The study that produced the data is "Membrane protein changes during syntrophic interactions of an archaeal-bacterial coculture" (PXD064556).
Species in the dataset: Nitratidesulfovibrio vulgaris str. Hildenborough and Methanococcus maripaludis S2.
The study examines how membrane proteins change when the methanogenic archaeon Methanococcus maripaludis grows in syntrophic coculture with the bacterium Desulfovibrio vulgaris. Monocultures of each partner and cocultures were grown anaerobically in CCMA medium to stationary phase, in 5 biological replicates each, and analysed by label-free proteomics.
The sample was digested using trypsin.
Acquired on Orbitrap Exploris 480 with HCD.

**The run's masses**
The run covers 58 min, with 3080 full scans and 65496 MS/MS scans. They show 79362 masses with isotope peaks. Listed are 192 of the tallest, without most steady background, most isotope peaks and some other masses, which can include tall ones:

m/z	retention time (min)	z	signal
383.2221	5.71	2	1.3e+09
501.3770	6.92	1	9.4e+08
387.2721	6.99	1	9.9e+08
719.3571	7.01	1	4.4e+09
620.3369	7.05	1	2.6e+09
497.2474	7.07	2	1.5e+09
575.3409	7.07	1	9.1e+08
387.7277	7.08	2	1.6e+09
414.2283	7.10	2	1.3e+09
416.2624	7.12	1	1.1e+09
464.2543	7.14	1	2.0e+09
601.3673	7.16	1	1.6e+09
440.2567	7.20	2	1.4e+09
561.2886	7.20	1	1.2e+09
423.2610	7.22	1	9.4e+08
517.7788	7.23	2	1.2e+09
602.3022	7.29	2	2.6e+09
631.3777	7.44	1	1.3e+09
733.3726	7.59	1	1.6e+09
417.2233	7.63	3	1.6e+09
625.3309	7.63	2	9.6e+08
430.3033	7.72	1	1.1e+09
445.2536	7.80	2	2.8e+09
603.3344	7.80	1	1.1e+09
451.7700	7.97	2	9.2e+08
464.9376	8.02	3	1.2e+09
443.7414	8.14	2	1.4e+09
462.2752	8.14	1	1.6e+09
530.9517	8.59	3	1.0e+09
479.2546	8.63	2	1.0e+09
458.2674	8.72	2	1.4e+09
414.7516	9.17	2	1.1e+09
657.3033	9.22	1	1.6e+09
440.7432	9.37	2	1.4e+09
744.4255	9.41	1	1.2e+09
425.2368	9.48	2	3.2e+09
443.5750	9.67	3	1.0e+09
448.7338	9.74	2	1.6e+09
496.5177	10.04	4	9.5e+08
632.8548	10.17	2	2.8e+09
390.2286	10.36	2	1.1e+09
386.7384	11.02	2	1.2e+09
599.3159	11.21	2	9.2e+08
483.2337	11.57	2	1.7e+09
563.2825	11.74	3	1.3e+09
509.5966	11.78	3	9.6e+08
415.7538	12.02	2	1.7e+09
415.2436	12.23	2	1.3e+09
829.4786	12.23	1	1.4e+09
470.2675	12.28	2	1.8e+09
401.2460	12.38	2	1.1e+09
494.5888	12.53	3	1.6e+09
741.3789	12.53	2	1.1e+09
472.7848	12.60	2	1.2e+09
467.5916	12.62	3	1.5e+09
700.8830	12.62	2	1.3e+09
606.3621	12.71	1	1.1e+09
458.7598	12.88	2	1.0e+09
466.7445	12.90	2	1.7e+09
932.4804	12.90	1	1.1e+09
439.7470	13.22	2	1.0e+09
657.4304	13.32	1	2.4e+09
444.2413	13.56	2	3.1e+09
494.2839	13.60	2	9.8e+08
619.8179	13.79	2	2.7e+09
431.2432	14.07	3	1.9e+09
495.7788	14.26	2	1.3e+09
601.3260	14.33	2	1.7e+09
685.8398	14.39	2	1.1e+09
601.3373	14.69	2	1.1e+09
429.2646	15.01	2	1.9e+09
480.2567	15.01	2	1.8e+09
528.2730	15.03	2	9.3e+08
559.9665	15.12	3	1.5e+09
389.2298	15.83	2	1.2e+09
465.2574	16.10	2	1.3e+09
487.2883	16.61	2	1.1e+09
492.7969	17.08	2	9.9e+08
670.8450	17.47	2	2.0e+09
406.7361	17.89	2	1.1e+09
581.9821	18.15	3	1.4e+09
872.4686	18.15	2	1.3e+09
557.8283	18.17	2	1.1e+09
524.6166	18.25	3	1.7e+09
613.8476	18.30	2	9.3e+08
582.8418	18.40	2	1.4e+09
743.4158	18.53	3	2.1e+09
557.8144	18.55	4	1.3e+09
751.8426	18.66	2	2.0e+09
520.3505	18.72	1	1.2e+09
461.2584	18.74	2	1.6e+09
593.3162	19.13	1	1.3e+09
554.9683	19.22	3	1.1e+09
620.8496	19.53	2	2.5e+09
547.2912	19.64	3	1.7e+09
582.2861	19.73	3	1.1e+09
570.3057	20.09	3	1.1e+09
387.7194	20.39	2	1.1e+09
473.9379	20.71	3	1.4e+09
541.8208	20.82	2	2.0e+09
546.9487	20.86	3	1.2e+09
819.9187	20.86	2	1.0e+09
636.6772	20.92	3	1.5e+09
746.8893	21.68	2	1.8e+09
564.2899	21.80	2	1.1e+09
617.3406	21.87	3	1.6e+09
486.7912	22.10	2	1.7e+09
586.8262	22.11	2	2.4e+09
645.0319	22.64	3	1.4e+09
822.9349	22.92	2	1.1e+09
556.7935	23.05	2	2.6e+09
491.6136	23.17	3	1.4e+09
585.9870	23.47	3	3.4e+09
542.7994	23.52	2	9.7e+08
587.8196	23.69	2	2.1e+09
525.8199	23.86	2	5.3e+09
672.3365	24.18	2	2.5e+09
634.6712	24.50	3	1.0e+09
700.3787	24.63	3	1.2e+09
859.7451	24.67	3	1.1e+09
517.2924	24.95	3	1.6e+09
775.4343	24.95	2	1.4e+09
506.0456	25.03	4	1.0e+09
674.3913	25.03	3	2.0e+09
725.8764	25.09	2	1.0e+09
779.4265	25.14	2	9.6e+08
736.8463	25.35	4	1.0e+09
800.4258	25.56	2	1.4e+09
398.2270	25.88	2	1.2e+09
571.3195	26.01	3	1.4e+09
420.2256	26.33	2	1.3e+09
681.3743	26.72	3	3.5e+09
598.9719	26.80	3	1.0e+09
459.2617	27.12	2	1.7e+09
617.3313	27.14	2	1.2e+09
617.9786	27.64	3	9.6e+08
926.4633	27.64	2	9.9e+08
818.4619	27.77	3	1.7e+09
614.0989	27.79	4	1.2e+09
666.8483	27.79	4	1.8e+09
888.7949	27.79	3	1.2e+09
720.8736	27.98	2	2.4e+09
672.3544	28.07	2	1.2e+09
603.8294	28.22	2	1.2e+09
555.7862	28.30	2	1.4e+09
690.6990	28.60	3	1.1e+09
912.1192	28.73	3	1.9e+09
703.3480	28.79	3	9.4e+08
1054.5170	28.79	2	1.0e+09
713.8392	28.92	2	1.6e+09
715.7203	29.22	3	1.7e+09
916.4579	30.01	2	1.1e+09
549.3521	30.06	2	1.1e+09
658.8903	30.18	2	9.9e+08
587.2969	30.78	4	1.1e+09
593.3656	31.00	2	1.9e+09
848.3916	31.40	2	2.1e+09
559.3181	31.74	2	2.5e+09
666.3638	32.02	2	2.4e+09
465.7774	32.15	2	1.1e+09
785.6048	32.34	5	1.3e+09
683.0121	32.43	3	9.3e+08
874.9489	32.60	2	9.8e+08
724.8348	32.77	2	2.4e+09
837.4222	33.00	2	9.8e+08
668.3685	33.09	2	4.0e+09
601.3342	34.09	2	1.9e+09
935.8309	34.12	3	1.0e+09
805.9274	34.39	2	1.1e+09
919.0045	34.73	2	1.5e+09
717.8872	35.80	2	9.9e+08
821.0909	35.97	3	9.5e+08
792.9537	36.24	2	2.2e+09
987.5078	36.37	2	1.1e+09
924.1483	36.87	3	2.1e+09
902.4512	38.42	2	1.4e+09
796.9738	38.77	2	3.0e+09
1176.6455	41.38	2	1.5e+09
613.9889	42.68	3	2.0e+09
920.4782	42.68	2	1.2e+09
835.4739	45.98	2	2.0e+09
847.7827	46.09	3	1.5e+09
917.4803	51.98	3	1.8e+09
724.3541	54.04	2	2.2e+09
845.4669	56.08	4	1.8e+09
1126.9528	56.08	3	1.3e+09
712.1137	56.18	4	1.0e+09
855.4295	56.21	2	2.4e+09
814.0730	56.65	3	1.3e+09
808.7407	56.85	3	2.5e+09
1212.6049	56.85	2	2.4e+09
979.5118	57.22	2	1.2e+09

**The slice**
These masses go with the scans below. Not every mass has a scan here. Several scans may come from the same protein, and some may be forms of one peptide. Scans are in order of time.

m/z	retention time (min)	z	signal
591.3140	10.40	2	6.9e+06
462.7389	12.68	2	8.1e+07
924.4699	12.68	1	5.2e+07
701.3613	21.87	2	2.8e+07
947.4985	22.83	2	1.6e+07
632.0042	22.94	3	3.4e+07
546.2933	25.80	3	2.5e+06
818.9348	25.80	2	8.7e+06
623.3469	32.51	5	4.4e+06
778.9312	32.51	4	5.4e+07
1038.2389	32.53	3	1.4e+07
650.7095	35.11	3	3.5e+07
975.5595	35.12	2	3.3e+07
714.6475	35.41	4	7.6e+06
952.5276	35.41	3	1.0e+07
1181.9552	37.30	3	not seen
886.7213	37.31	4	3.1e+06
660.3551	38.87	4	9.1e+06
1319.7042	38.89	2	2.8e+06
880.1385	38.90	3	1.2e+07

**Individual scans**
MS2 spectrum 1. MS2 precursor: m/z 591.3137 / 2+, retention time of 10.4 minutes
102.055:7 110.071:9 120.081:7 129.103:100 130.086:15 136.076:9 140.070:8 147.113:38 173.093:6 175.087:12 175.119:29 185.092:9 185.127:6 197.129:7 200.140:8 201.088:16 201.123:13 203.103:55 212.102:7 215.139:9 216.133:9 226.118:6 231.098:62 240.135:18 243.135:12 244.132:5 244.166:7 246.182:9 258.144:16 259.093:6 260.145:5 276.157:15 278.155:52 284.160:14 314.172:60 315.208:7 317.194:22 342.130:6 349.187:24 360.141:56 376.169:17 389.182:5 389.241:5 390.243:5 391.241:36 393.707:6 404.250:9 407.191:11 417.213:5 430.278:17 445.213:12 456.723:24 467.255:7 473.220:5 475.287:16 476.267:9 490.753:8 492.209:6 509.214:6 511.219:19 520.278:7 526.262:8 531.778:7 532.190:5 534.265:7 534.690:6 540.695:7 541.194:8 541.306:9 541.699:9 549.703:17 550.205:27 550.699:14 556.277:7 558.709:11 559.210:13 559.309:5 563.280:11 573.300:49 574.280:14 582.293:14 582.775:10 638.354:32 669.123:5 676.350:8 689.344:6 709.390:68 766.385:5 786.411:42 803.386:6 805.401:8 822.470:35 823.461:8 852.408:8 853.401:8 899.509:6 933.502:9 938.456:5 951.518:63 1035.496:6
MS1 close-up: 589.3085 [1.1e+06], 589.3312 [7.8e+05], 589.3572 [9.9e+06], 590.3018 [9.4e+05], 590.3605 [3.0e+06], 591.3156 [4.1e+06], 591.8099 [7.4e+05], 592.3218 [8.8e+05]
Proposed peptide: TEEIAYAKEK
Reliability: 90%
Alternatives: none
Annotated peaks: 102.055 is imm(E) | 129.103 is y1-H2O | 130.086 is y1-NH3 | 136.076 is imm(Y) | 147.113 is y1 | 203.103 is a2 | 231.098 is b2 | 258.144 is y2-H2O | 276.157 is y2 | 314.172 is int. EIA | 342.130 is b3-H2O | 360.141 is b3 | 404.250 is y3 | 445.213 is b8-NH3 2+ | 467.255 is y8-H2O 2+ | 473.220 is b4 | 475.287 is y4 | 476.267 is y8 2+ | 531.778 is y9-H2O 2+ | 582.293 is precursor-H2O 2+ | 638.354 is y5 | 709.390 is y6 | 822.470 is y7 | 933.502 is y8-H2O | 951.518 is y8 | 1035.496 is b9

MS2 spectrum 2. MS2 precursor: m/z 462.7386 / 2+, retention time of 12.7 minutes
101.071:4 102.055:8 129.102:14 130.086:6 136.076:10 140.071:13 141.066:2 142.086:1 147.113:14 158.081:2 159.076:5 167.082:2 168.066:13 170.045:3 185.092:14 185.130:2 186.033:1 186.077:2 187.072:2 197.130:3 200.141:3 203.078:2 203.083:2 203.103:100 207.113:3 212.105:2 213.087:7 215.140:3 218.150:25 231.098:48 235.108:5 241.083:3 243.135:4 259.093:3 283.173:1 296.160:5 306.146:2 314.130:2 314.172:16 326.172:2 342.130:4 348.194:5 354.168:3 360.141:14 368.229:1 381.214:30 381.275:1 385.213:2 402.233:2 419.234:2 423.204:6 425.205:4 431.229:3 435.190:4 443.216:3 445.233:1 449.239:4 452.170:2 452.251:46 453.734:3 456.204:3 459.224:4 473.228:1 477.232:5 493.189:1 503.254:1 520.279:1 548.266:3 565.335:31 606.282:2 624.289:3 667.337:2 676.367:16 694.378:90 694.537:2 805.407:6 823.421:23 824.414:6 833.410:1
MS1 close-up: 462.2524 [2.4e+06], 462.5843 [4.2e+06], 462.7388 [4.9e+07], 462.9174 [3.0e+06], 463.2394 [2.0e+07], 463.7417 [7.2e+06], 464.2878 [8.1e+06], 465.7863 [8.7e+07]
Compared with scan 1, the neutral mass is about 257.15 Da lighter. Shared peaks include scan 1's b2, b3, b4 and y1. Shifted by that mass: scan 1's y5 to 381.214 (y3 here), y6 to 452.251 (y4 here), y8 to 694.378 (y6 here).
Proposed peptide: TEEIAYAK
Reliability: 99%
Alternatives: none
Annotated peaks: 102.055 is imm(E) | 129.102 is y1-H2O | 130.086 is y1-NH3 | 136.076 is imm(Y) | 147.113 is y1 | 185.130 is int. IA | 200.141 is y2-H2O | 203.103 is a2 | 207.113 is int. AY-CO | 213.087 is b2-H2O | 215.140 is int. EI-CO | 218.150 is y2 | 231.098 is b2 | 235.108 is int. AY | 241.083 is int. EE-H2O | 243.135 is int. EI | 259.093 is int. EE | 283.173 is y5 2+ | 296.160 is int. EIA-H2O | 306.146 is int. AYA | 314.172 is int. EIA | 342.130 is b3-H2O | 348.194 is int. IAY | 360.141 is b3 | 381.214 is y3 | 443.216 is int. EEIA | 445.233 is a4 | 452.251 is y4 | 453.734 is precursor-H2O 2+ | 473.228 is b4 | 477.232 is int. EIAY | 565.335 is y5 | 676.367 is y6-H2O | 694.378 is y6 | 805.407 is y7-H2O | 823.421 is y7

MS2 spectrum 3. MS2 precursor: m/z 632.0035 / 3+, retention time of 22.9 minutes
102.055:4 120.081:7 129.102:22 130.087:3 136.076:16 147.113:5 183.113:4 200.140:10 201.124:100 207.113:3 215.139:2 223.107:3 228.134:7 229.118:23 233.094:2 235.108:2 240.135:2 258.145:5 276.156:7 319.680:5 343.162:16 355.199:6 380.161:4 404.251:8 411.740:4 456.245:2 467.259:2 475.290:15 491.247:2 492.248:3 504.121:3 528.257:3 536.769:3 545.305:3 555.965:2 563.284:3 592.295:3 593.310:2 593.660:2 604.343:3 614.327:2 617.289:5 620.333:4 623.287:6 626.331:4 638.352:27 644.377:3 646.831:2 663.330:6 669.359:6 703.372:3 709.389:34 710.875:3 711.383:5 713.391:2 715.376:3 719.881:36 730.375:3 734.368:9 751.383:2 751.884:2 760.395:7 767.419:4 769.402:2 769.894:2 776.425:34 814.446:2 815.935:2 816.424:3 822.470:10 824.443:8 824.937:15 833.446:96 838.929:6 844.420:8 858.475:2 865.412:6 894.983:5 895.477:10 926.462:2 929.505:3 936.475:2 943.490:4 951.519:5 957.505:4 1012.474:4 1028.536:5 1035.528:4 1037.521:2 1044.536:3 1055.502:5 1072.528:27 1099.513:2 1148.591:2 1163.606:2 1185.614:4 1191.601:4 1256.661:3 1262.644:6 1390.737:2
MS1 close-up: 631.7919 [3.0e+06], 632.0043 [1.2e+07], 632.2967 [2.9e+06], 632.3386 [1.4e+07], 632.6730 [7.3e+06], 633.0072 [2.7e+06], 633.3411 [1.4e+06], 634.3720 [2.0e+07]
Relative to scan 1, the neutral mass is about 712.38 Da heavier. The peaks in common include scan 1's y1, y2, y3, y4, y5, y6, y7 and y8. Shifted by that mass: scan 1's b2 to 943.490 (b8 here), b3 to 1072.528 (b9 here), b4 to 1185.614 (b10 here).
Proposed peptide: DLNLTRTEEIAYAKEK
Reliability: 99%
Alternatives: none
Annotated peaks: 102.055 is imm(E) | 129.102 is y1-H2O | 130.087 is y1-NH3 | 136.076 is imm(Y) | 147.113 is y1 | 200.140 is int. AK | 201.124 is a2 | 207.113 is int. AY-CO | 215.139 is int. LT | 228.134 is int. LN | 229.118 is b2 | 235.108 is int. AY | 258.145 is y2-H2O | 276.156 is y2 | 319.680 is y5 2+ | 343.162 is b3 | 355.199 is y6 2+ | 404.251 is y3 | 411.740 is y7 2+ | 456.245 is b4 | 467.259 is y8-H2O 2+ | 475.290 is y4 | 492.248 is int. YAKE | 528.257 is b9-NH3 2+ | 536.769 is b9 2+ | 555.965 is y14 3+ | 593.310 is b10 2+ | 593.660 is y15 3+ | 626.331 is precursor-NH3 3+ | 638.352 is y5 | 669.359 is y11 2+ | 709.389 is y6 | 710.875 is y12-H2O 2+ | 711.383 is y12-H2O 2+ iso1 | 713.391 is b6 | 719.881 is y12 2+ | 767.419 is y13-H2O 2+ | 776.425 is y13 2+ | 814.446 is b7 | 822.470 is y7 | 824.443 is y14-H2O 2+ | 824.937 is y14-NH3 2+ | 833.446 is y14 2+ | 926.462 is b8-NH3 | 943.490 is b8 | 951.519 is y8 | 1044.536 is a9 | 1055.502 is b9-NH3 | 1072.528 is b9 | 1163.606 is y10-H2O | 1185.614 is b10 | 1256.661 is b11
Likely co-fragmented peptide: YSFMAATTNEK, charge 2, m/z 631.79; its peaks: 491.247 is y4 | 592.295 is y5 | 663.330 is y6 | 734.368 is y7 | 865.412 is y8 | 1012.474 is y9 | 1099.513 is y10

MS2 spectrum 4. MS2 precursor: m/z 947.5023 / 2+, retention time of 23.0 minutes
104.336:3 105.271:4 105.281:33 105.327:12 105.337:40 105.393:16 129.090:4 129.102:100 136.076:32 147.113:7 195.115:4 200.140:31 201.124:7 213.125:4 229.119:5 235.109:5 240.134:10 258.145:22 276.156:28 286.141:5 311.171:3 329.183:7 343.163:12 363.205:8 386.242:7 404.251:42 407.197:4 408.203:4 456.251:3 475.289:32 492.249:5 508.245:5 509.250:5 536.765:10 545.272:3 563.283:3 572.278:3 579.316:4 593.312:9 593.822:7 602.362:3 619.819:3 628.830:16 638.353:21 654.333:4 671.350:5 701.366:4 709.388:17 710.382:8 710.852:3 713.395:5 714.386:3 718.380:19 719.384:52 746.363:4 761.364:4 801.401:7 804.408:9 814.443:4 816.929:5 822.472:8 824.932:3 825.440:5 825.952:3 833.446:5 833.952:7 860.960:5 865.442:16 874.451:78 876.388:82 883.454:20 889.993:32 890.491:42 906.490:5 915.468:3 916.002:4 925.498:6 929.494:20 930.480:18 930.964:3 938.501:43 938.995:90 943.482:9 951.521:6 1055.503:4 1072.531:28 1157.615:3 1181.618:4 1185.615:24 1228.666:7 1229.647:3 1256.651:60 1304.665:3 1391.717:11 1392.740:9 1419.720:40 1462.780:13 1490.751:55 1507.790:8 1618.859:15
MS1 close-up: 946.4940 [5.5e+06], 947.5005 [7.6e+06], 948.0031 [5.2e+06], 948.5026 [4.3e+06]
The same neutral mass as scan 3, at another charge and at about the same time. Recurring here: that scan's y2, y3, y4, y5, y6, y7, y8 and y14 2+.
Proposed peptide: DLNLTRTEEIAYAKEK
Reliability: 99%
Alternatives: none
Annotated peaks: 129.102 is y1-H2O | 136.076 is imm(Y) | 147.113 is y1 | 200.140 is int. AK | 201.124 is a2 | 229.119 is b2 | 235.109 is int. AY | 258.145 is y2-H2O | 276.156 is y2 | 311.171 is int. NLT-H2O | 329.183 is int. NLT | 343.163 is b3 | 363.205 is int. YAK | 386.242 is y3-H2O | 404.251 is y3 | 456.251 is b4 | 475.289 is y4 | 492.249 is int. YAKE | 536.765 is b9 2+ | 593.312 is b10 2+ | 619.819 is b11-H2O 2+ | 628.830 is b11 2+ | 638.353 is y5 | 709.388 is y6 | 713.395 is b6 | 814.443 is b7 | 822.472 is y7 | 824.932 is y14-NH3 2+ | 825.440 is y14-NH3 2+ iso1 | 833.446 is y14 2+ | 833.952 is y14 2+ iso1 | 865.442 is b15-H2O 2+ | 874.451 is b15 2+ | 889.993 is y15 2+ | 890.491 is y15 2+ iso1 | 938.501 is precursor-H2O 2+ | 938.995 is precursor-NH3 2+ | 943.482 is b8 | 951.521 is y8 | 1055.503 is b9-NH3 | 1072.531 is b9 | 1157.615 is a10 | 1181.618 is y10 | 1185.615 is b10 | 1256.651 is b11 | 1391.717 is a12 | 1419.720 is b12 | 1490.751 is b13 | 1618.859 is b14

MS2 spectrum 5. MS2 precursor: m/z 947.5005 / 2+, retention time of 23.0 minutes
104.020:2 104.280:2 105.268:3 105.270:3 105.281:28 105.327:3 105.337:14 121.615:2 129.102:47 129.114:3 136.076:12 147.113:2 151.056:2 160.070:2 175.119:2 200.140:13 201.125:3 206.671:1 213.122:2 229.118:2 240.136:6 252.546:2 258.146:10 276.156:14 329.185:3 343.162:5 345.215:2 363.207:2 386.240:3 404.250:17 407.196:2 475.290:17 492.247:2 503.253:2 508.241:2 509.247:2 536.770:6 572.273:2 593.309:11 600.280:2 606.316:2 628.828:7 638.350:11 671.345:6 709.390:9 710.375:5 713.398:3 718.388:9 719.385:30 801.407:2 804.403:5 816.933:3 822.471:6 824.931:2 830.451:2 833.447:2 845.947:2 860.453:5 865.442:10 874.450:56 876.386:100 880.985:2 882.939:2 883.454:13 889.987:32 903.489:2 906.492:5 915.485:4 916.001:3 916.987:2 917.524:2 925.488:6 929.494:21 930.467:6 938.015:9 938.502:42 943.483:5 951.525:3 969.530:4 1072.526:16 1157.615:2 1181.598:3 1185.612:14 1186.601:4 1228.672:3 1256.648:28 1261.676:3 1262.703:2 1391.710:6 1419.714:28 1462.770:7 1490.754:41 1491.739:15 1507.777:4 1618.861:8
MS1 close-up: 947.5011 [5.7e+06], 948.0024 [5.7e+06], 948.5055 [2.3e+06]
The same neutral mass as scan 3, in a different charge state and at about the same time. Shared peaks include scan 3's y2, y3, y4, y5, y6, y7, y8 and y14 2+.
Proposed peptide: DLNLTRTEEIAYAKEK
Reliability: 99%
Alternatives: none
Annotated peaks: 129.102 is y1-H2O | 129.114 is imm(R) | 136.076 is imm(Y) | 147.113 is y1 | 200.140 is int. AK | 201.125 is a2 | 229.118 is b2 | 258.146 is y2-H2O | 276.156 is y2 | 329.185 is int. NLT | 343.162 is b3 | 386.240 is y3-H2O | 404.250 is y3 | 475.290 is y4 | 492.247 is int. YAKE | 536.770 is b9 2+ | 593.309 is b10 2+ | 628.828 is b11 2+ | 638.350 is y5 | 709.390 is y6 | 713.398 is b6 | 801.407 is b14-NH3 2+ | 822.471 is y7 | 824.931 is y14-NH3 2+ | 833.447 is y14 2+ | 865.442 is b15-H2O 2+ | 874.450 is b15 2+ | 880.985 is y15-H2O 2+ | 889.987 is y15 2+ | 915.485 is a8 | 925.488 is b8-H2O | 938.502 is precursor-H2O 2+ | 943.483 is b8 | 951.525 is y8 | 1072.526 is b9 | 1157.615 is a10 | 1181.598 is y10 | 1185.612 is b10 | 1256.648 is b11 | 1391.710 is a12 | 1419.714 is b12 | 1490.754 is b13 | 1618.861 is b14

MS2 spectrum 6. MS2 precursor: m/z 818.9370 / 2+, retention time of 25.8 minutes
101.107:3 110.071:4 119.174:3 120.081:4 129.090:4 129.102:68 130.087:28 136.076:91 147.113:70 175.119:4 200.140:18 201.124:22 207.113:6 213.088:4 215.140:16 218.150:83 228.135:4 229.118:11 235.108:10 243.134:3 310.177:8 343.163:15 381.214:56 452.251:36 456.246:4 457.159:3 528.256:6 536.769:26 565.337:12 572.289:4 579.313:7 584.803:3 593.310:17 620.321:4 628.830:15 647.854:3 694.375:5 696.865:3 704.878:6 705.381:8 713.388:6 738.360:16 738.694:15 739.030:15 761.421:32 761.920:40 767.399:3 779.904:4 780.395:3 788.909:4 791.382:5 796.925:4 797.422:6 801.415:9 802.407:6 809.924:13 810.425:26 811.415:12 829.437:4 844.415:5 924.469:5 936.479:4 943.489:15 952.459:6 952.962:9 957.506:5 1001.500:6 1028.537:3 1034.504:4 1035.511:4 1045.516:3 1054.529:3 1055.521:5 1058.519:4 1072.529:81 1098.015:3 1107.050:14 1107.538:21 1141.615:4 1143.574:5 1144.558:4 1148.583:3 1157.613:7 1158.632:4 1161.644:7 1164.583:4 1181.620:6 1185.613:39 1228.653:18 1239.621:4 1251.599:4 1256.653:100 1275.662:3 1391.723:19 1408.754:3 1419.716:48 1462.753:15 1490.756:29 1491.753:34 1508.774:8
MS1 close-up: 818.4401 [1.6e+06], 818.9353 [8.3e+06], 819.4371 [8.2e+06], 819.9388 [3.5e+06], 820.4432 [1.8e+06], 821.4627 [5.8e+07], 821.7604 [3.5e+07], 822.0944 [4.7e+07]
Relative to scan 5, the neutral mass is about 257.13 Da lighter. Recurring here: scan 5's b9 2+, b10, b10 2+, b11, b11 2+, b12, b13 and y1. Moved by the same mass, divided by the ion's charge: that scan's y5 to 381.214 (y3 here), y6 to 452.251 (y4 here), y7 to 565.337 (y5 here), y10 to 924.469 (y8 here), y14 2+ to 704.878 (y12 2+ here).
Proposed peptide: DLNLTRTEEIAYAK
Reliability: 99%
Alternatives: none
Annotated peaks: 101.107 is imm(K) | 129.102 is y1-H2O | 130.087 is y1-NH3 | 136.076 is imm(Y) | 147.113 is y1 | 200.140 is y2-H2O | 201.124 is a2 | 207.113 is int. AY-CO | 215.140 is int. LT | 218.150 is y2 | 228.135 is int. LN | 229.118 is b2 | 235.108 is int. AY | 243.134 is int. EI | 343.163 is b3 | 381.214 is y3 | 452.251 is y4 | 456.246 is b4 | 528.256 is b9-NH3 2+ | 536.769 is b9 2+ | 565.337 is y5 | 584.803 is b10-NH3 2+ | 593.310 is b10 2+ | 620.321 is b11-NH3 2+ | 628.830 is b11 2+ | 647.854 is y11 2+ | 694.375 is y6 | 704.878 is y12 2+ | 705.381 is y12 2+ iso1 | 761.421 is y13 2+ | 761.920 is y13 2+ iso1 | 797.422 is b7-NH3 | 809.924 is precursor-H2O 2+ | 810.425 is precursor-NH3 2+ | 924.469 is y8 | 943.489 is b8 | 1054.529 is b9-H2O | 1072.529 is b9 | 1157.613 is a10 | 1164.583 is y10-NH3 | 1181.620 is y10 | 1185.613 is b10 | 1228.653 is a11 | 1239.621 is b11-NH3 | 1256.653 is b11 | 1391.723 is y12-NH3 | 1408.754 is y12 | 1419.716 is b12 | 1462.753 is a13 | 1490.756 is b13 | 1491.753 is b13 iso1

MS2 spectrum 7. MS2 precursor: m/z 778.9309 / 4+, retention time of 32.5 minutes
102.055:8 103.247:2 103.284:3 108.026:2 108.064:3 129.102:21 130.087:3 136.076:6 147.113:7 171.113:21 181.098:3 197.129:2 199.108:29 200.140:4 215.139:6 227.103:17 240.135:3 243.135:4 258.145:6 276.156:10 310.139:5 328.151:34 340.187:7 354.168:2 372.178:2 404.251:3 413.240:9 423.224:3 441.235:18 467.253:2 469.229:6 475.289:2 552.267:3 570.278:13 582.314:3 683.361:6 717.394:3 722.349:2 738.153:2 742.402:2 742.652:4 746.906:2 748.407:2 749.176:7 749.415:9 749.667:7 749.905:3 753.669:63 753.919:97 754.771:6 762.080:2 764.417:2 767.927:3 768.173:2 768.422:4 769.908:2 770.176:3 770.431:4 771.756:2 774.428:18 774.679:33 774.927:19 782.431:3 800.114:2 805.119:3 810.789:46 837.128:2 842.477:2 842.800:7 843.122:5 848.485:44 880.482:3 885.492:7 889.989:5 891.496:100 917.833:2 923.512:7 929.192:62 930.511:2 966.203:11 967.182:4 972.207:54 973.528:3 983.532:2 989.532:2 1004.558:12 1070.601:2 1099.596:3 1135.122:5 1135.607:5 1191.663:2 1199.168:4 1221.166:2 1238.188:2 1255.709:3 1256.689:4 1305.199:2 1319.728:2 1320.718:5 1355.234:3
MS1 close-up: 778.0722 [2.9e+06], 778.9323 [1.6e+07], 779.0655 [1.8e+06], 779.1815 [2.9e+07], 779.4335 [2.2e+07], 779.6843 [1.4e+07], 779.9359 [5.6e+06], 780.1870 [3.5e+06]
Relative to scan 4, the neutral mass is about 1218.70 Da heavier. Recurring here: that scan's y1, y2, y3, y4 and y15 2+. Shifted by that mass, divided by the ion's charge: scan 4's b11 2+ to 1238.188 (b22 2+ here).
Proposed peptide: TPEIEIVAPIRDLNLTRTEEIAYAKEK
Reliability: 99%
Alternatives: none
Annotated peaks: 102.055 is imm(E) | 129.102 is y1-H2O | 130.087 is y1-NH3 | 136.076 is imm(Y) | 147.113 is y1 | 171.113 is a2 | 181.098 is b2-H2O | 197.129 is int. LT-H2O | 199.108 is b2 | 200.140 is int. AK | 215.139 is int. LT | 227.103 is int. PE | 243.135 is int. EI | 258.145 is y2-H2O | 276.156 is y2 | 310.139 is b3-H2O | 328.151 is b3 | 340.187 is int. PEI | 354.168 is int. EIE-H2O | 372.178 is int. EIE | 404.251 is y3 | 413.240 is a4 | 423.224 is b4-H2O | 441.235 is b4 | 467.253 is y8-H2O 2+ | 469.229 is int. PEIE | 475.289 is y4 | 552.267 is b5-H2O | 570.278 is b5 | 582.314 is int. PEIEI | 683.361 is b6 | 753.669 is y26 4+ | 753.919 is y26 4+ iso1 | 764.417 is b20 3+ | 774.428 is precursor-H2O 4+ | 774.679 is precursor-NH3 4+ | 774.927 is precursor-NH3 4+ iso1 | 782.431 is b7 | 810.789 is y21 3+ | 848.485 is y22 3+ | 889.989 is y15 2+ | 891.496 is y23 3+ | 929.192 is y24 3+ | 972.207 is y25 3+ | 989.532 is b26 3+ | 1004.558 is y26 3+ | 1238.188 is b22 2+ | 1319.728 is b23 2+ | 1355.234 is b24 2+

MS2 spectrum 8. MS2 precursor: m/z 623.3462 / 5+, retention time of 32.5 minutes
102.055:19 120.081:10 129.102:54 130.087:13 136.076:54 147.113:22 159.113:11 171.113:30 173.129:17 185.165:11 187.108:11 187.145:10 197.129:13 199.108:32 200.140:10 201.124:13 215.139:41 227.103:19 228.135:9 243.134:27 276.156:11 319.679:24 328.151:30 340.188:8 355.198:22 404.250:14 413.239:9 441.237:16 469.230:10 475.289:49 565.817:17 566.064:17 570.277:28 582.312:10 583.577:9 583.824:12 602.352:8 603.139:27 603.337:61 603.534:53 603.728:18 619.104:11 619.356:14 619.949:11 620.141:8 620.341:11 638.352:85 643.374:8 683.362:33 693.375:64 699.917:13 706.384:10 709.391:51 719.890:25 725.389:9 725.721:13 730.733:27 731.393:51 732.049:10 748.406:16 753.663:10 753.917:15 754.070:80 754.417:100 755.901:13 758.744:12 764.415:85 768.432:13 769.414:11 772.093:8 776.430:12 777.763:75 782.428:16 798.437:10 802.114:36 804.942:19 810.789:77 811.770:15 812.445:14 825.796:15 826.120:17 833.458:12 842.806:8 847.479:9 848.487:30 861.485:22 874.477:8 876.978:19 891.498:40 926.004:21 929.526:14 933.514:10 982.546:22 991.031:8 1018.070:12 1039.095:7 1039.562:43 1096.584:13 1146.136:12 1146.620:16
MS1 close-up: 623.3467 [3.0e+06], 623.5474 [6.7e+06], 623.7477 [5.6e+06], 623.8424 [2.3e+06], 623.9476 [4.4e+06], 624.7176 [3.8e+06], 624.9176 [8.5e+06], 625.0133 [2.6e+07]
The same neutral mass as scan 7, at another charge and at about the same time. Shared peaks include that scan's b20 3+, y1, y2, y3, y4, y21 3+, y22 3+ and y23 3+.
Proposed peptide: TPEIEIVAPIRDLNLTRTEEIAYAKEK
Reliability: 99%
Alternatives: none
Annotated peaks: 102.055 is imm(E) | 129.102 is y1-H2O | 130.087 is y1-NH3 | 136.076 is imm(Y) | 147.113 is y1 | 171.113 is a2 | 187.145 is int. LT-CO | 197.129 is int. LT-H2O | 199.108 is b2 | 200.140 is int. AK | 215.139 is int. LT | 227.103 is int. PE | 228.135 is int. LN | 243.134 is int. EI | 276.156 is y2 | 319.679 is y5 2+ | 328.151 is b3 | 340.188 is int. PEI | 355.198 is y6 2+ | 404.250 is y3 | 413.239 is a4 | 441.237 is b4 | 469.230 is int. PEIE | 475.289 is y4 | 570.277 is b5 | 582.312 is y10-H2O 2+ | 603.139 is y26 5+ | 603.337 is y26 5+ iso1 | 603.534 is y26 5+ iso2 | 619.949 is precursor-NH3 5+ | 620.341 is y5-H2O | 638.352 is y5 | 683.362 is b6 | 709.391 is y6 | 719.890 is y12 2+ | 754.070 is y19 3+ | 764.415 is b20 3+ | 776.430 is y13 2+ | 777.763 is y20 3+ | 782.428 is b7 | 802.114 is b21 3+ | 810.789 is y21 3+ | 825.796 is b22 3+ | 833.458 is y14 2+ | 848.487 is y22 3+ | 891.498 is y23 3+ | 933.514 is y8-H2O | 1146.136 is b20 2+

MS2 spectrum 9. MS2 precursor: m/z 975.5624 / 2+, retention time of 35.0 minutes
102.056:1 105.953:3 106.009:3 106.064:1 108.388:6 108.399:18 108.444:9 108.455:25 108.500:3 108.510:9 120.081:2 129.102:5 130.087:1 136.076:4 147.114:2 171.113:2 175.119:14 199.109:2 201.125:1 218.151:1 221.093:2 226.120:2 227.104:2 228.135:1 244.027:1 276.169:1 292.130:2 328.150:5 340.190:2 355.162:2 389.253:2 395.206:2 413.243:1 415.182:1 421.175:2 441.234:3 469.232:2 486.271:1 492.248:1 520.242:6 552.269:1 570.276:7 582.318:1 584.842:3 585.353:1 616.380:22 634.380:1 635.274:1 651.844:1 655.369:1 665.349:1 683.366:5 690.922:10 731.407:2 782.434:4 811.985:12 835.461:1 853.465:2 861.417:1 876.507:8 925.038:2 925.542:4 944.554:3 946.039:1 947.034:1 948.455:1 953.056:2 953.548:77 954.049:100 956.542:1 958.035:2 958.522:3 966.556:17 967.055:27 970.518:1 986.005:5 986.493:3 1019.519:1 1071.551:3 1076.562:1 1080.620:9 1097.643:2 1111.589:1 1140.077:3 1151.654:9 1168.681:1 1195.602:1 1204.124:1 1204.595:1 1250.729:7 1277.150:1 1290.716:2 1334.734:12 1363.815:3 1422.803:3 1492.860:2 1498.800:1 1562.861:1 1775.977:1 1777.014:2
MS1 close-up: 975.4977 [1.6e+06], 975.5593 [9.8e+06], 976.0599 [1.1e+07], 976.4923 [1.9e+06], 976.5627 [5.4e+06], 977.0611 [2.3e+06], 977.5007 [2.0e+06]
Relative to scan 7, the neutral mass is about 1162.58 Da lighter. Recurring here: scan 7's b2, b3, b4, b5, b6 and b7.
Proposed peptide: TPEIEIVAPIRDLNLTR
Reliability: 99%
Alternatives: none
Annotated peaks: 102.056 is imm(E) | 171.113 is a2 | 175.119 is y1 | 199.109 is b2 | 276.169 is y2 | 328.150 is b3 | 340.190 is int. PEI | 389.253 is y3 | 413.243 is a4 | 441.234 is b4 | 469.232 is int. PEIE | 486.271 is y4-NH3 | 552.269 is b5-H2O | 570.276 is b5 | 582.318 is int. PEIEI | 584.842 is y10 2+ | 616.380 is y5 | 634.380 is y11 2+ | 655.369 is a6 | 665.349 is b6-H2O | 683.366 is b6 | 690.922 is y12 2+ | 731.407 is y6 | 782.434 is b7 | 811.985 is y14 2+ | 835.461 is b8-H2O | 853.465 is b8 | 876.507 is y15 2+ | 925.038 is y16 2+ | 925.542 is y16 2+ iso1 | 966.556 is precursor-H2O 2+ | 967.055 is precursor-NH3 2+ | 1080.620 is y9-NH3 | 1097.643 is y9 | 1151.654 is y10-NH3 | 1168.681 is y10 | 1250.729 is y11-NH3 | 1334.734 is b12 | 1363.815 is y12-NH3 | 1492.860 is y13-NH3 | 1775.977 is b16

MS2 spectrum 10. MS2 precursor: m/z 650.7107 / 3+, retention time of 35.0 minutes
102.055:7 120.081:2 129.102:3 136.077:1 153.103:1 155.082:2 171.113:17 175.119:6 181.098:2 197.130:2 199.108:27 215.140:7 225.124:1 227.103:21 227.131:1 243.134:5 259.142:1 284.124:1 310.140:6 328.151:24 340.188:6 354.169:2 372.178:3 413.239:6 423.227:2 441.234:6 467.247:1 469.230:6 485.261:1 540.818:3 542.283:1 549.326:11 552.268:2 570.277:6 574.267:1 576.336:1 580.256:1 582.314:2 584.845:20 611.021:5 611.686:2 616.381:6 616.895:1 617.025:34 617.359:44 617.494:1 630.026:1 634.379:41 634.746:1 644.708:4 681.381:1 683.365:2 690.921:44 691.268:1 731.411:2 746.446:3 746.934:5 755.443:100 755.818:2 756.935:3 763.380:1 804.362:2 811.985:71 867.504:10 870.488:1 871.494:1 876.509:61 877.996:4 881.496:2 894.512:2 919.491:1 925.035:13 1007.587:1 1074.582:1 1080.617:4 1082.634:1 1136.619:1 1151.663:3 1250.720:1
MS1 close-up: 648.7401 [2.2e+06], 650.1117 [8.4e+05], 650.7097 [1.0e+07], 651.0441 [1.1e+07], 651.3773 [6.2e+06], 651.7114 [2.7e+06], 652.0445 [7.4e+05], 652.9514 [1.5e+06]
Same neutral mass as scan 9, in a different charge state and at about the same time. Shared peaks include scan 9's y5, y6, y10 2+, y11 2+, y12 2+, y14 2+, y15 2+ and y16 2+.
Proposed peptide: TPEIEIVAPIRDLNLTR
Reliability: 99%
Alternatives: none
Annotated peaks: 102.055 is imm(E) | 171.113 is a2 | 175.119 is y1 | 181.098 is b2-H2O | 197.130 is int. LT-H2O | 199.108 is b2 | 215.140 is int. LT | 225.124 is int. EI-H2O | 227.103 is int. PE | 243.134 is int. EI | 259.142 is y2-NH3 | 310.140 is b3-H2O | 328.151 is b3 | 340.188 is int. PEI | 354.169 is int. EIE-H2O | 372.178 is int. EIE | 413.239 is a4 | 423.227 is b4-H2O | 441.234 is b4 | 469.230 is int. PEIE | 485.261 is int. EIEI | 540.818 is y9-NH3 2+ | 542.283 is a5 | 549.326 is y9 2+ | 552.268 is b5-H2O | 570.277 is b5 | 576.336 is y10-NH3 2+ | 582.314 is int. PEIEI | 584.845 is y10 2+ | 616.381 is y5 | 617.025 is y16 3+ | 617.359 is y16 3+ iso1 | 634.379 is y11 2+ | 644.708 is precursor-H2O 3+ | 681.381 is int. PEIEIV | 683.365 is b6 | 690.921 is y12 2+ | 731.411 is y6 | 746.934 is y13-NH3 2+ | 755.443 is y13 2+ | 811.985 is y14 2+ | 867.504 is y15-H2O 2+ | 870.488 is y7-NH3 | 871.494 is y7-NH3 iso1 | 876.509 is y15 2+ | 925.035 is y16 2+ | 1080.617 is y9-NH3 | 1151.663 is y10-NH3 | 1250.720 is y11-NH3

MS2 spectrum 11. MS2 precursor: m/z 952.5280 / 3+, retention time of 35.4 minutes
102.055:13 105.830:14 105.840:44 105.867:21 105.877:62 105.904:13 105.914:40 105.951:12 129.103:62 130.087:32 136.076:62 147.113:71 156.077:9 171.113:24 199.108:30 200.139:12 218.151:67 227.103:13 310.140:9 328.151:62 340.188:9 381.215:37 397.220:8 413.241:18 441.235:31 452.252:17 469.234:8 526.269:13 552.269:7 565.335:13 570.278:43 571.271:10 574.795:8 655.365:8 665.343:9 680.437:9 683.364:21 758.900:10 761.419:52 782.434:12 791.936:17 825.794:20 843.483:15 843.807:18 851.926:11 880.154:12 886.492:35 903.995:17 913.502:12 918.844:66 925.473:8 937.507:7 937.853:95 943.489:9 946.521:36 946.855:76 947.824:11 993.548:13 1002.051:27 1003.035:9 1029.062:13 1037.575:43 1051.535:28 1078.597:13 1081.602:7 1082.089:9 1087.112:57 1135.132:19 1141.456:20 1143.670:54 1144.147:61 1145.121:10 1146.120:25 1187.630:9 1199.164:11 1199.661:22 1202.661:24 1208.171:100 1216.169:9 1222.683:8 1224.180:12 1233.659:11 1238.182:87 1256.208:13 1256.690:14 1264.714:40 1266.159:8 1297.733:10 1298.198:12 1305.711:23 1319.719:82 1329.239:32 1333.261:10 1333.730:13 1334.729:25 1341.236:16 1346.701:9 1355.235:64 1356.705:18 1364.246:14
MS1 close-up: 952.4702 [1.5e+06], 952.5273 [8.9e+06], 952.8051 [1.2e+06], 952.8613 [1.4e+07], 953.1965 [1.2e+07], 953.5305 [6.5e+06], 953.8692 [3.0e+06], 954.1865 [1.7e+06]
Relative to scan 7, this peptide measures about 257.13 Da lighter. Shared peaks include scan 7's b4, b5, b6, b7, b22 2+, b23 2+, b24 2+ and y1. Moved by the same mass, divided by the ion's charge: that scan's y4 to 218.151 (y2 here), y15 2+ to 761.419 (y13 2+ here), y24 3+ to 843.483 (y22 3+ here), y25 3+ to 886.492 (y23 3+ here), y26 3+ to 918.844 (y24 3+ here).
Proposed peptide: TPEIEIVAPIRDLNLTRTEEIAYAK
Reliability: 99%
Alternatives: none
Annotated peaks: 102.055 is imm(E) | 129.103 is y1-H2O | 130.087 is y1-NH3 | 136.076 is imm(Y) | 147.113 is y1 | 171.113 is a2 | 199.108 is b2 | 200.139 is y2-H2O | 218.151 is y2 | 227.103 is int. PE | 310.140 is b3-H2O | 328.151 is b3 | 340.188 is int. PEI | 381.215 is y3 | 413.241 is a4 | 441.235 is b4 | 452.252 is y4 | 469.234 is int. PEIE | 552.269 is b5-H2O | 565.335 is y5 | 570.278 is b5 | 655.365 is a6 | 683.364 is b6 | 761.419 is y13 2+ | 782.434 is b7 | 843.483 is y22 3+ | 886.492 is y23 3+ | 918.844 is y24 3+ | 946.521 is precursor-H2O 3+ | 946.855 is precursor-NH3 3+ | 993.548 is y17-NH3 2+ | 1002.051 is y17 2+ | 1029.062 is y18-NH3 2+ | 1037.575 is y18 2+ | 1078.597 is y19-NH3 2+ | 1081.602 is b19 2+ | 1087.112 is y19 2+ | 1135.132 is y20-NH3 2+ | 1146.120 is b20 2+ | 1199.164 is y21-H2O 2+ | 1199.661 is y21-NH3 2+ | 1202.661 is b21 2+ | 1208.171 is y21 2+ | 1238.182 is b22 2+ | 1256.208 is y22-NH3 2+ | 1264.714 is y22 2+ | 1319.719 is b23 2+ | 1329.239 is y23 2+ | 1334.729 is b12 | 1355.235 is b24 2+

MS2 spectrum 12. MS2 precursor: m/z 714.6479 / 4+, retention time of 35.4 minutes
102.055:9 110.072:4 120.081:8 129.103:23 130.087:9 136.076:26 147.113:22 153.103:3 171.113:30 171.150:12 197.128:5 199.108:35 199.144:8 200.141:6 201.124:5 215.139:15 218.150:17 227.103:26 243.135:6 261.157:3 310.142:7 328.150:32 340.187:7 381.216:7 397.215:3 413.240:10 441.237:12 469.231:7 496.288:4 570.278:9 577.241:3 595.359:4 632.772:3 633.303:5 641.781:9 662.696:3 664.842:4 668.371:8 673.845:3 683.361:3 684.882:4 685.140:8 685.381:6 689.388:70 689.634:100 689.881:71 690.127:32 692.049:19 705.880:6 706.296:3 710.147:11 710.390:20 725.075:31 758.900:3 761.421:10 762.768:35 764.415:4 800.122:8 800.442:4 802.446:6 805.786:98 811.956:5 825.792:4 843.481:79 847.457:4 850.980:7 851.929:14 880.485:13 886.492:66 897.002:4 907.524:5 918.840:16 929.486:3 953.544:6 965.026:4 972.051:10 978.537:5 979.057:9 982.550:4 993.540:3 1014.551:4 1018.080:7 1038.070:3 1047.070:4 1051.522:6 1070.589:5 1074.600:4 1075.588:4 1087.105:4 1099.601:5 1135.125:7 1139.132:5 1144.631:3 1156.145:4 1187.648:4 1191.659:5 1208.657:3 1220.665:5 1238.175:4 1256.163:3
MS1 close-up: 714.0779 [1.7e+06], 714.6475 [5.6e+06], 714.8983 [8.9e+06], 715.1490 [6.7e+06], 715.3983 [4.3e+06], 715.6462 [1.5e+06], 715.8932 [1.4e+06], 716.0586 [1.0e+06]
Same neutral mass as scan 11, at another charge and at about the same time. Shared peaks include scan 11's y1, y2, y3, y13 2+, y19 2+, y22 3+, y23 3+ and y24 3+.
Proposed peptide: TPEIEIVAPIRDLNLTRTEEIAYAK
Reliability: 99%
Alternatives: none
Annotated peaks: 102.055 is imm(E) | 129.103 is y1-H2O | 130.087 is y1-NH3 | 136.076 is imm(Y) | 147.113 is y1 | 171.113 is a2 | 197.128 is int. LT-H2O | 199.108 is b2 | 200.141 is y2-H2O | 201.124 is y2-NH3 | 215.139 is int. LT | 218.150 is y2 | 227.103 is int. PE | 243.135 is int. EI | 310.142 is b3-H2O | 328.150 is b3 | 340.187 is int. PEI | 381.216 is y3 | 413.240 is a4 | 441.237 is b4 | 469.231 is int. PEIE | 570.278 is b5 | 595.359 is int. PIRDL | 668.371 is y17 3+ | 683.361 is b6 | 689.388 is y24 4+ | 689.634 is y24 4+ iso1 | 689.881 is y24 4+ iso2 | 690.127 is y24 4+ iso3 | 692.049 is y18 3+ | 710.147 is precursor-H2O 4+ | 710.390 is precursor-NH3 4+ | 725.075 is y19 3+ | 761.421 is y13 2+ | 762.768 is y20 3+ | 764.415 is b20 3+ | 805.786 is y21 3+ | 825.792 is b22 3+ | 843.481 is y22 3+ | 886.492 is y23 3+ | 918.840 is y24 3+ | 993.540 is y17-NH3 2+ | 1087.105 is y19 2+ | 1135.125 is y20-NH3 2+ | 1238.175 is b22 2+

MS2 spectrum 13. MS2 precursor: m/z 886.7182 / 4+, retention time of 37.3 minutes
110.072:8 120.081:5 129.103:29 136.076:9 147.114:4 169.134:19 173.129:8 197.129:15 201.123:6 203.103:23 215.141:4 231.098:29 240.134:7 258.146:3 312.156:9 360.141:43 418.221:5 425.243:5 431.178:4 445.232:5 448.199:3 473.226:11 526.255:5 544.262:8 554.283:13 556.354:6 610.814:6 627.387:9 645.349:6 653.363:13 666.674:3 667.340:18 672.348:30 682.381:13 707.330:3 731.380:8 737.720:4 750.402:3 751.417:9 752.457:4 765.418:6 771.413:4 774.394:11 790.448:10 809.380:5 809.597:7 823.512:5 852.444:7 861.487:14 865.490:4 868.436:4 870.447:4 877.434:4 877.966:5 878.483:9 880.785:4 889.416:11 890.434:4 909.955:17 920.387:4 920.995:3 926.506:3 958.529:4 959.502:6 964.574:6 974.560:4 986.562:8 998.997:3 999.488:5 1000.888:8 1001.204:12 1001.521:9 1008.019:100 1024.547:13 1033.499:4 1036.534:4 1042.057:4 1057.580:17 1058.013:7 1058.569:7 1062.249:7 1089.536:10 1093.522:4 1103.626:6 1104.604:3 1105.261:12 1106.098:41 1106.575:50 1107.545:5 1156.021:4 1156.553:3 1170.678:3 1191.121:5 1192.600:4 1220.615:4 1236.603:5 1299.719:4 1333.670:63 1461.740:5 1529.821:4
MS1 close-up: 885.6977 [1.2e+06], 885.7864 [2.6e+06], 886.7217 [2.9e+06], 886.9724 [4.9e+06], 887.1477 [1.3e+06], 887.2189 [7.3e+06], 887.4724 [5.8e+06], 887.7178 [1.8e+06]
Against scan 1, this peptide measures about 2362.23 Da heavier. Shared peaks include scan 1's b2, b3 and b4.
Proposed peptide: TEEIAYAKEKGIPVPVDLEKPFSIDENLWGR
Reliability: 99%
Alternatives: none
Annotated peaks: 120.081 is imm(F) | 136.076 is imm(Y) | 169.134 is int. PV-CO | 173.129 is int. SI-CO | 197.129 is int. PV | 201.123 is int. SI | 203.103 is a2 | 231.098 is b2 | 240.134 is int. KE-H2O | 258.146 is int. KE | 312.156 is int. PVD | 360.141 is b3 | 418.221 is y3 | 425.243 is int. PVDL | 445.232 is b12 3+ | 473.226 is b4 | 526.255 is b5-H2O | 544.262 is b5 | 554.283 is int. PVDLE | 610.814 is b11 2+ | 645.349 is y5 | 667.340 is y11 2+ | 672.348 is y17 3+ | 682.381 is int. PVDLEK | 707.330 is b6 | 731.380 is y12 2+ | 737.720 is y19 3+ | 765.418 is b14 2+ | 774.394 is y6 | 852.444 is y14 2+ | 889.416 is y7 | 909.955 is y15 2+ | 920.995 is b17 2+ | 959.502 is y16 2+ | 998.997 is y17-H2O 2+ | 1008.019 is y17 2+ | 1024.547 is y27 3+ | 1042.057 is b19 2+ | 1062.249 is y28 3+ | 1089.536 is y9 | 1105.261 is y29 3+ | 1106.098 is b20 2+ | 1191.121 is y21 2+ | 1220.615 is b11 | 1236.603 is y10 | 1333.670 is y11 | 1461.740 is y12 | 1529.821 is b14

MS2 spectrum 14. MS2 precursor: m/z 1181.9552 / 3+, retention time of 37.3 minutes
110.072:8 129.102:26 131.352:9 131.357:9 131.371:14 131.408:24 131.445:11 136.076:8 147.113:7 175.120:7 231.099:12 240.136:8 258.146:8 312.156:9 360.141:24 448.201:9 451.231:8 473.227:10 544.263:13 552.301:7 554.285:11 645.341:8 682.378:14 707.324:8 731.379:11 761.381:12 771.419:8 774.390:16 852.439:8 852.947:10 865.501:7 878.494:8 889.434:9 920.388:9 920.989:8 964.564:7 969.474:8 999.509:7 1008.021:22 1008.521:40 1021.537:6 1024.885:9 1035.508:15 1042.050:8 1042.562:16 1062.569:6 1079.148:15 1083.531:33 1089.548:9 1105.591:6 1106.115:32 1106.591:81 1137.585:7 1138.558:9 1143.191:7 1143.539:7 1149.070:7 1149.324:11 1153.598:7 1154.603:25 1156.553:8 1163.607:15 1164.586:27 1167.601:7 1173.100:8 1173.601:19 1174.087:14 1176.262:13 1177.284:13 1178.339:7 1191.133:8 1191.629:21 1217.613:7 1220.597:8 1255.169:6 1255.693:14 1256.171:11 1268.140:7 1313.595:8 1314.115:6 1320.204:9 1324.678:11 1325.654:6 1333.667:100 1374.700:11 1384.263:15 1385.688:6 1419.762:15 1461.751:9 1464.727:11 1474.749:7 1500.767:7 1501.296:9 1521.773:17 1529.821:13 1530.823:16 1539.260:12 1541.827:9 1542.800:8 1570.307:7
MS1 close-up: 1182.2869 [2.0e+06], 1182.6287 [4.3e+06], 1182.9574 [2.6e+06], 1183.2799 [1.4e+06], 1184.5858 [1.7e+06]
Same neutral mass as scan 13, at another charge and at about the same time. Recurring here: that scan's y7, y9, y11, y12, y12 2+, y14 2+, y17 2+ and y21 2+.
Proposed peptide: TEEIAYAKEKGIPVPVDLEKPFSIDENLWGR
Reliability: 99%
Alternatives: none
Annotated peaks: 136.076 is imm(Y) | 175.120 is y1 | 231.099 is b2 | 312.156 is int. PVD | 360.141 is b3 | 473.227 is b4 | 544.263 is b5 | 554.285 is int. PVDLE | 645.341 is y5 | 682.378 is int. PVDLEK | 707.324 is b6 | 731.379 is y12 2+ | 774.390 is y6 | 852.439 is y14 2+ | 852.947 is y14 2+ iso1 | 889.434 is y7 | 920.989 is b17 2+ | 999.509 is y17-NH3 2+ | 1008.021 is y17 2+ | 1008.521 is y17 2+ iso1 | 1035.508 is b9 | 1042.050 is b19 2+ | 1089.548 is y9 | 1106.115 is b20 2+ | 1153.598 is y20-H2O 2+ | 1154.603 is b21 2+ | 1163.607 is b10 | 1176.262 is precursor-NH3 3+ | 1191.133 is y21 2+ | 1191.629 is y21 2+ iso1 | 1220.597 is b11 | 1255.169 is y22 2+ | 1333.667 is y11 | 1461.751 is y12 | 1500.767 is y26 2+ | 1529.821 is b14 | 1530.823 is b14 iso1

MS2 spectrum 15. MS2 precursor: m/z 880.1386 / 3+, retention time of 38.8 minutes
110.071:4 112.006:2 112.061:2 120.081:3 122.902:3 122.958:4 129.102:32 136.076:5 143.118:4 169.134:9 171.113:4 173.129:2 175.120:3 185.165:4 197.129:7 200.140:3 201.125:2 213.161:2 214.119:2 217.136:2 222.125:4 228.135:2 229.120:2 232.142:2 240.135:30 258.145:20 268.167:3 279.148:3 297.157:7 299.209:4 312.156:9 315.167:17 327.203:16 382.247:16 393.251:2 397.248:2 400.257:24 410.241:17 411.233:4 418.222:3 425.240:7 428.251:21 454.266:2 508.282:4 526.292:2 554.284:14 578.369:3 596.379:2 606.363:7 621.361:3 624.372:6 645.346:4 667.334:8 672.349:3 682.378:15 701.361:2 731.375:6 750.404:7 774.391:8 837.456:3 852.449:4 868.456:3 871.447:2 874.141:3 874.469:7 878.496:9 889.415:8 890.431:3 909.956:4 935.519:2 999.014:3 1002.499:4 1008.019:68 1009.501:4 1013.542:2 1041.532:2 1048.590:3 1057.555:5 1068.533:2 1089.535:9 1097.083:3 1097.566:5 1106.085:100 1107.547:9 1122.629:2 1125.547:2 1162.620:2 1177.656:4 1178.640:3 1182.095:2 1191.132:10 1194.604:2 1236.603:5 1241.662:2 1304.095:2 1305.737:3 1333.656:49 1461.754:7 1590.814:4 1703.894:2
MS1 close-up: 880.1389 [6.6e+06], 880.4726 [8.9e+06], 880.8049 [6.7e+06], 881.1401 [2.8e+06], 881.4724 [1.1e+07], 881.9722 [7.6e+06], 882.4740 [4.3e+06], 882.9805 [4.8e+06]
Relative to scan 13, the neutral mass is about 905.45 Da lighter. Shared peaks include that scan's y11, y11 2+, y12, y12 2+, y14 2+, y15 2+, y17 2+ and y21 2+. Shifted by that mass: that scan's b11 to 315.167 (b3 here), b14 to 624.372 (b6 here).
Proposed peptide: EKGIPVPVDLEKPFSIDENLWGR
Reliability: 99%
Alternatives: none
Annotated peaks: 120.081 is imm(F) | 143.118 is int. GI-CO | 169.134 is int. PV-CO | 171.113 is int. GI | 173.129 is int. SI-CO | 175.120 is y1 | 197.129 is int. PV | 200.140 is int. NL-CO | 201.125 is int. SI | 228.135 is int. NL | 229.120 is int. DL | 232.142 is y2 | 240.135 is b2-H2O | 258.145 is b2 | 268.167 is int. GIP | 297.157 is b3-H2O | 299.209 is int. KGI | 312.156 is int. PVD | 315.167 is b3 | 393.251 is int. PVPV | 400.257 is a4 | 410.241 is b4-H2O | 418.222 is y3 | 425.240 is int. PVDL | 428.251 is b4 | 508.282 is b5-NH3 | 554.284 is int. PVDLE | 596.379 is a6 | 606.363 is b6-H2O | 621.361 is int. PVPVDL | 624.372 is b6 | 645.346 is y5 | 667.334 is y11 2+ | 682.378 is int. PVDLEK | 731.375 is y12 2+ | 774.391 is y6 | 852.449 is y14 2+ | 874.141 is precursor-H2O 3+ | 874.469 is precursor-NH3 3+ | 889.415 is y7 | 909.956 is y15 2+ | 935.519 is b9 | 999.014 is y17-H2O 2+ | 1002.499 is y8 | 1008.019 is y17 2+ | 1048.590 is b10 | 1057.555 is y18 2+ | 1089.535 is y9 | 1097.083 is y19-H2O 2+ | 1097.566 is y19-NH3 2+ | 1106.085 is y19 2+ | 1162.620 is y20 2+ | 1177.656 is b11 | 1191.132 is y21 2+ | 1236.603 is y10 | 1305.737 is b12 | 1333.656 is y11 | 1461.754 is y12 | 1590.814 is y13 | 1703.894 is y14

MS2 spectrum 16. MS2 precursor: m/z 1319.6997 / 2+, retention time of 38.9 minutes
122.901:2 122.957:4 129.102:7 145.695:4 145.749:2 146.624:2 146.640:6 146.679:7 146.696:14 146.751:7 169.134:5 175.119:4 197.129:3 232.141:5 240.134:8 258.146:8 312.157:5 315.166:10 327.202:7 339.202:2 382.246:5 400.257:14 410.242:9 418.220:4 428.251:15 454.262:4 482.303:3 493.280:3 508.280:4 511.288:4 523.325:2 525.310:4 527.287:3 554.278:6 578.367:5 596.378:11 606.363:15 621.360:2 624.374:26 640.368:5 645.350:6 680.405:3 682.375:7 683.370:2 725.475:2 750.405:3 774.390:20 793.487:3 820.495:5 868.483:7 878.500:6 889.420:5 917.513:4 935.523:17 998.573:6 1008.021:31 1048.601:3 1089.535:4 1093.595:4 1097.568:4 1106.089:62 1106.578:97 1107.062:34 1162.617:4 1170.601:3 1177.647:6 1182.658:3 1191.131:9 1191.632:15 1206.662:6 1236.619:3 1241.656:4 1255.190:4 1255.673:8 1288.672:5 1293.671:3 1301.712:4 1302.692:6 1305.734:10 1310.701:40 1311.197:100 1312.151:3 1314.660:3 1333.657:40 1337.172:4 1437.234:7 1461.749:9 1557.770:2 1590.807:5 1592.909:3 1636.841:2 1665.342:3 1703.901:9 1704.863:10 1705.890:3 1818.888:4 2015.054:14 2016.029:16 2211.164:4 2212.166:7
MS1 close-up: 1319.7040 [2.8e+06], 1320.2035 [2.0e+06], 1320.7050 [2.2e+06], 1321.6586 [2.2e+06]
The same neutral mass as scan 15, at another charge and at about the same time. The peaks in common include scan 15's y11, y12, y13, y14, y17 2+, y19 2+, y20 2+ and y21 2+.
Proposed peptide: EKGIPVPVDLEKPFSIDENLWGR
Reliability: 99%
Alternatives: none
Annotated peaks: 169.134 is int. PV-CO | 175.119 is y1 | 197.129 is int. PV | 232.141 is y2 | 240.134 is b2-H2O | 258.146 is b2 | 312.157 is int. PVD | 315.166 is b3 | 400.257 is a4 | 410.242 is b4-H2O | 418.220 is y3 | 428.251 is b4 | 508.280 is b5-NH3 | 525.310 is b5 | 596.378 is a6 | 606.363 is b6-H2O | 621.360 is int. PVPVDL | 624.374 is b6 | 645.350 is y5 | 682.375 is int. PVDLEK | 774.390 is y6 | 820.495 is b8 | 889.420 is y7 | 917.513 is b9-H2O | 935.523 is b9 | 1008.021 is y17 2+ | 1048.601 is b10 | 1089.535 is y9 | 1097.568 is y19-NH3 2+ | 1106.089 is y19 2+ | 1162.617 is y20 2+ | 1177.647 is b11 | 1191.131 is y21 2+ | 1191.632 is y21 2+ iso1 | 1236.619 is y10 | 1255.190 is y22 2+ | 1305.734 is b12 | 1310.701 is precursor-H2O 2+ | 1311.197 is precursor-NH3 2+ | 1333.657 is y11 | 1461.749 is y12 | 1590.807 is y13 | 1703.901 is y14 | 1818.888 is y15 | 2015.054 is y17 | 2211.164 is y19 | 2212.166 is y19 iso1

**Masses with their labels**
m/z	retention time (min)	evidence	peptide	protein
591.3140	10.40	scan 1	TEEIAYAKEK	argG
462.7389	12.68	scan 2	TEEIAYAK	argG
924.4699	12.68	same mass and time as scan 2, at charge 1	TEEIAYAK	argG
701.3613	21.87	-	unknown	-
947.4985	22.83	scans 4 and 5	DLNLTRTEEIAYAKEK	argG
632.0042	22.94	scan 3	DLNLTRTEEIAYAKEK	argG
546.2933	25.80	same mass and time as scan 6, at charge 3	DLNLTRTEEIAYAK	argG
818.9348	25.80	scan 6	DLNLTRTEEIAYAK	argG
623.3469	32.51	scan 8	TPEIEIVAPIRDLNLTRTEEIAYAKEK	argG
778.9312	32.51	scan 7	TPEIEIVAPIRDLNLTRTEEIAYAKEK	argG
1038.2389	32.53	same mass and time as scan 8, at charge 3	TPEIEIVAPIRDLNLTRTEEIAYAKEK	argG
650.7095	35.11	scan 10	TPEIEIVAPIRDLNLTR	argG
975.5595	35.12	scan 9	TPEIEIVAPIRDLNLTR	argG
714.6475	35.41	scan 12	TPEIEIVAPIRDLNLTRTEEIAYAK	argG
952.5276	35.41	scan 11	TPEIEIVAPIRDLNLTRTEEIAYAK	argG
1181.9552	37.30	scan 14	TEEIAYAKEKGIPVPVDLEKPFSIDENLWGR	argG
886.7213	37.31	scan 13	TEEIAYAKEKGIPVPVDLEKPFSIDENLWGR	argG
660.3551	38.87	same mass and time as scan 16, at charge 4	EKGIPVPVDLEKPFSIDENLWGR	argG
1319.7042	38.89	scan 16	EKGIPVPVDLEKPFSIDENLWGR	argG
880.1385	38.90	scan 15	EKGIPVPVDLEKPFSIDENLWGR	argG

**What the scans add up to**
- Scans 1, 2, 3, 4, 5, 6, 7, 8, 9, 10, 11, 12, 13, 14, 15 and 16: 9 peptides of Argininosuccinate synthase (argG, P61527). These scans cover residues 136-183 of its 397 residues.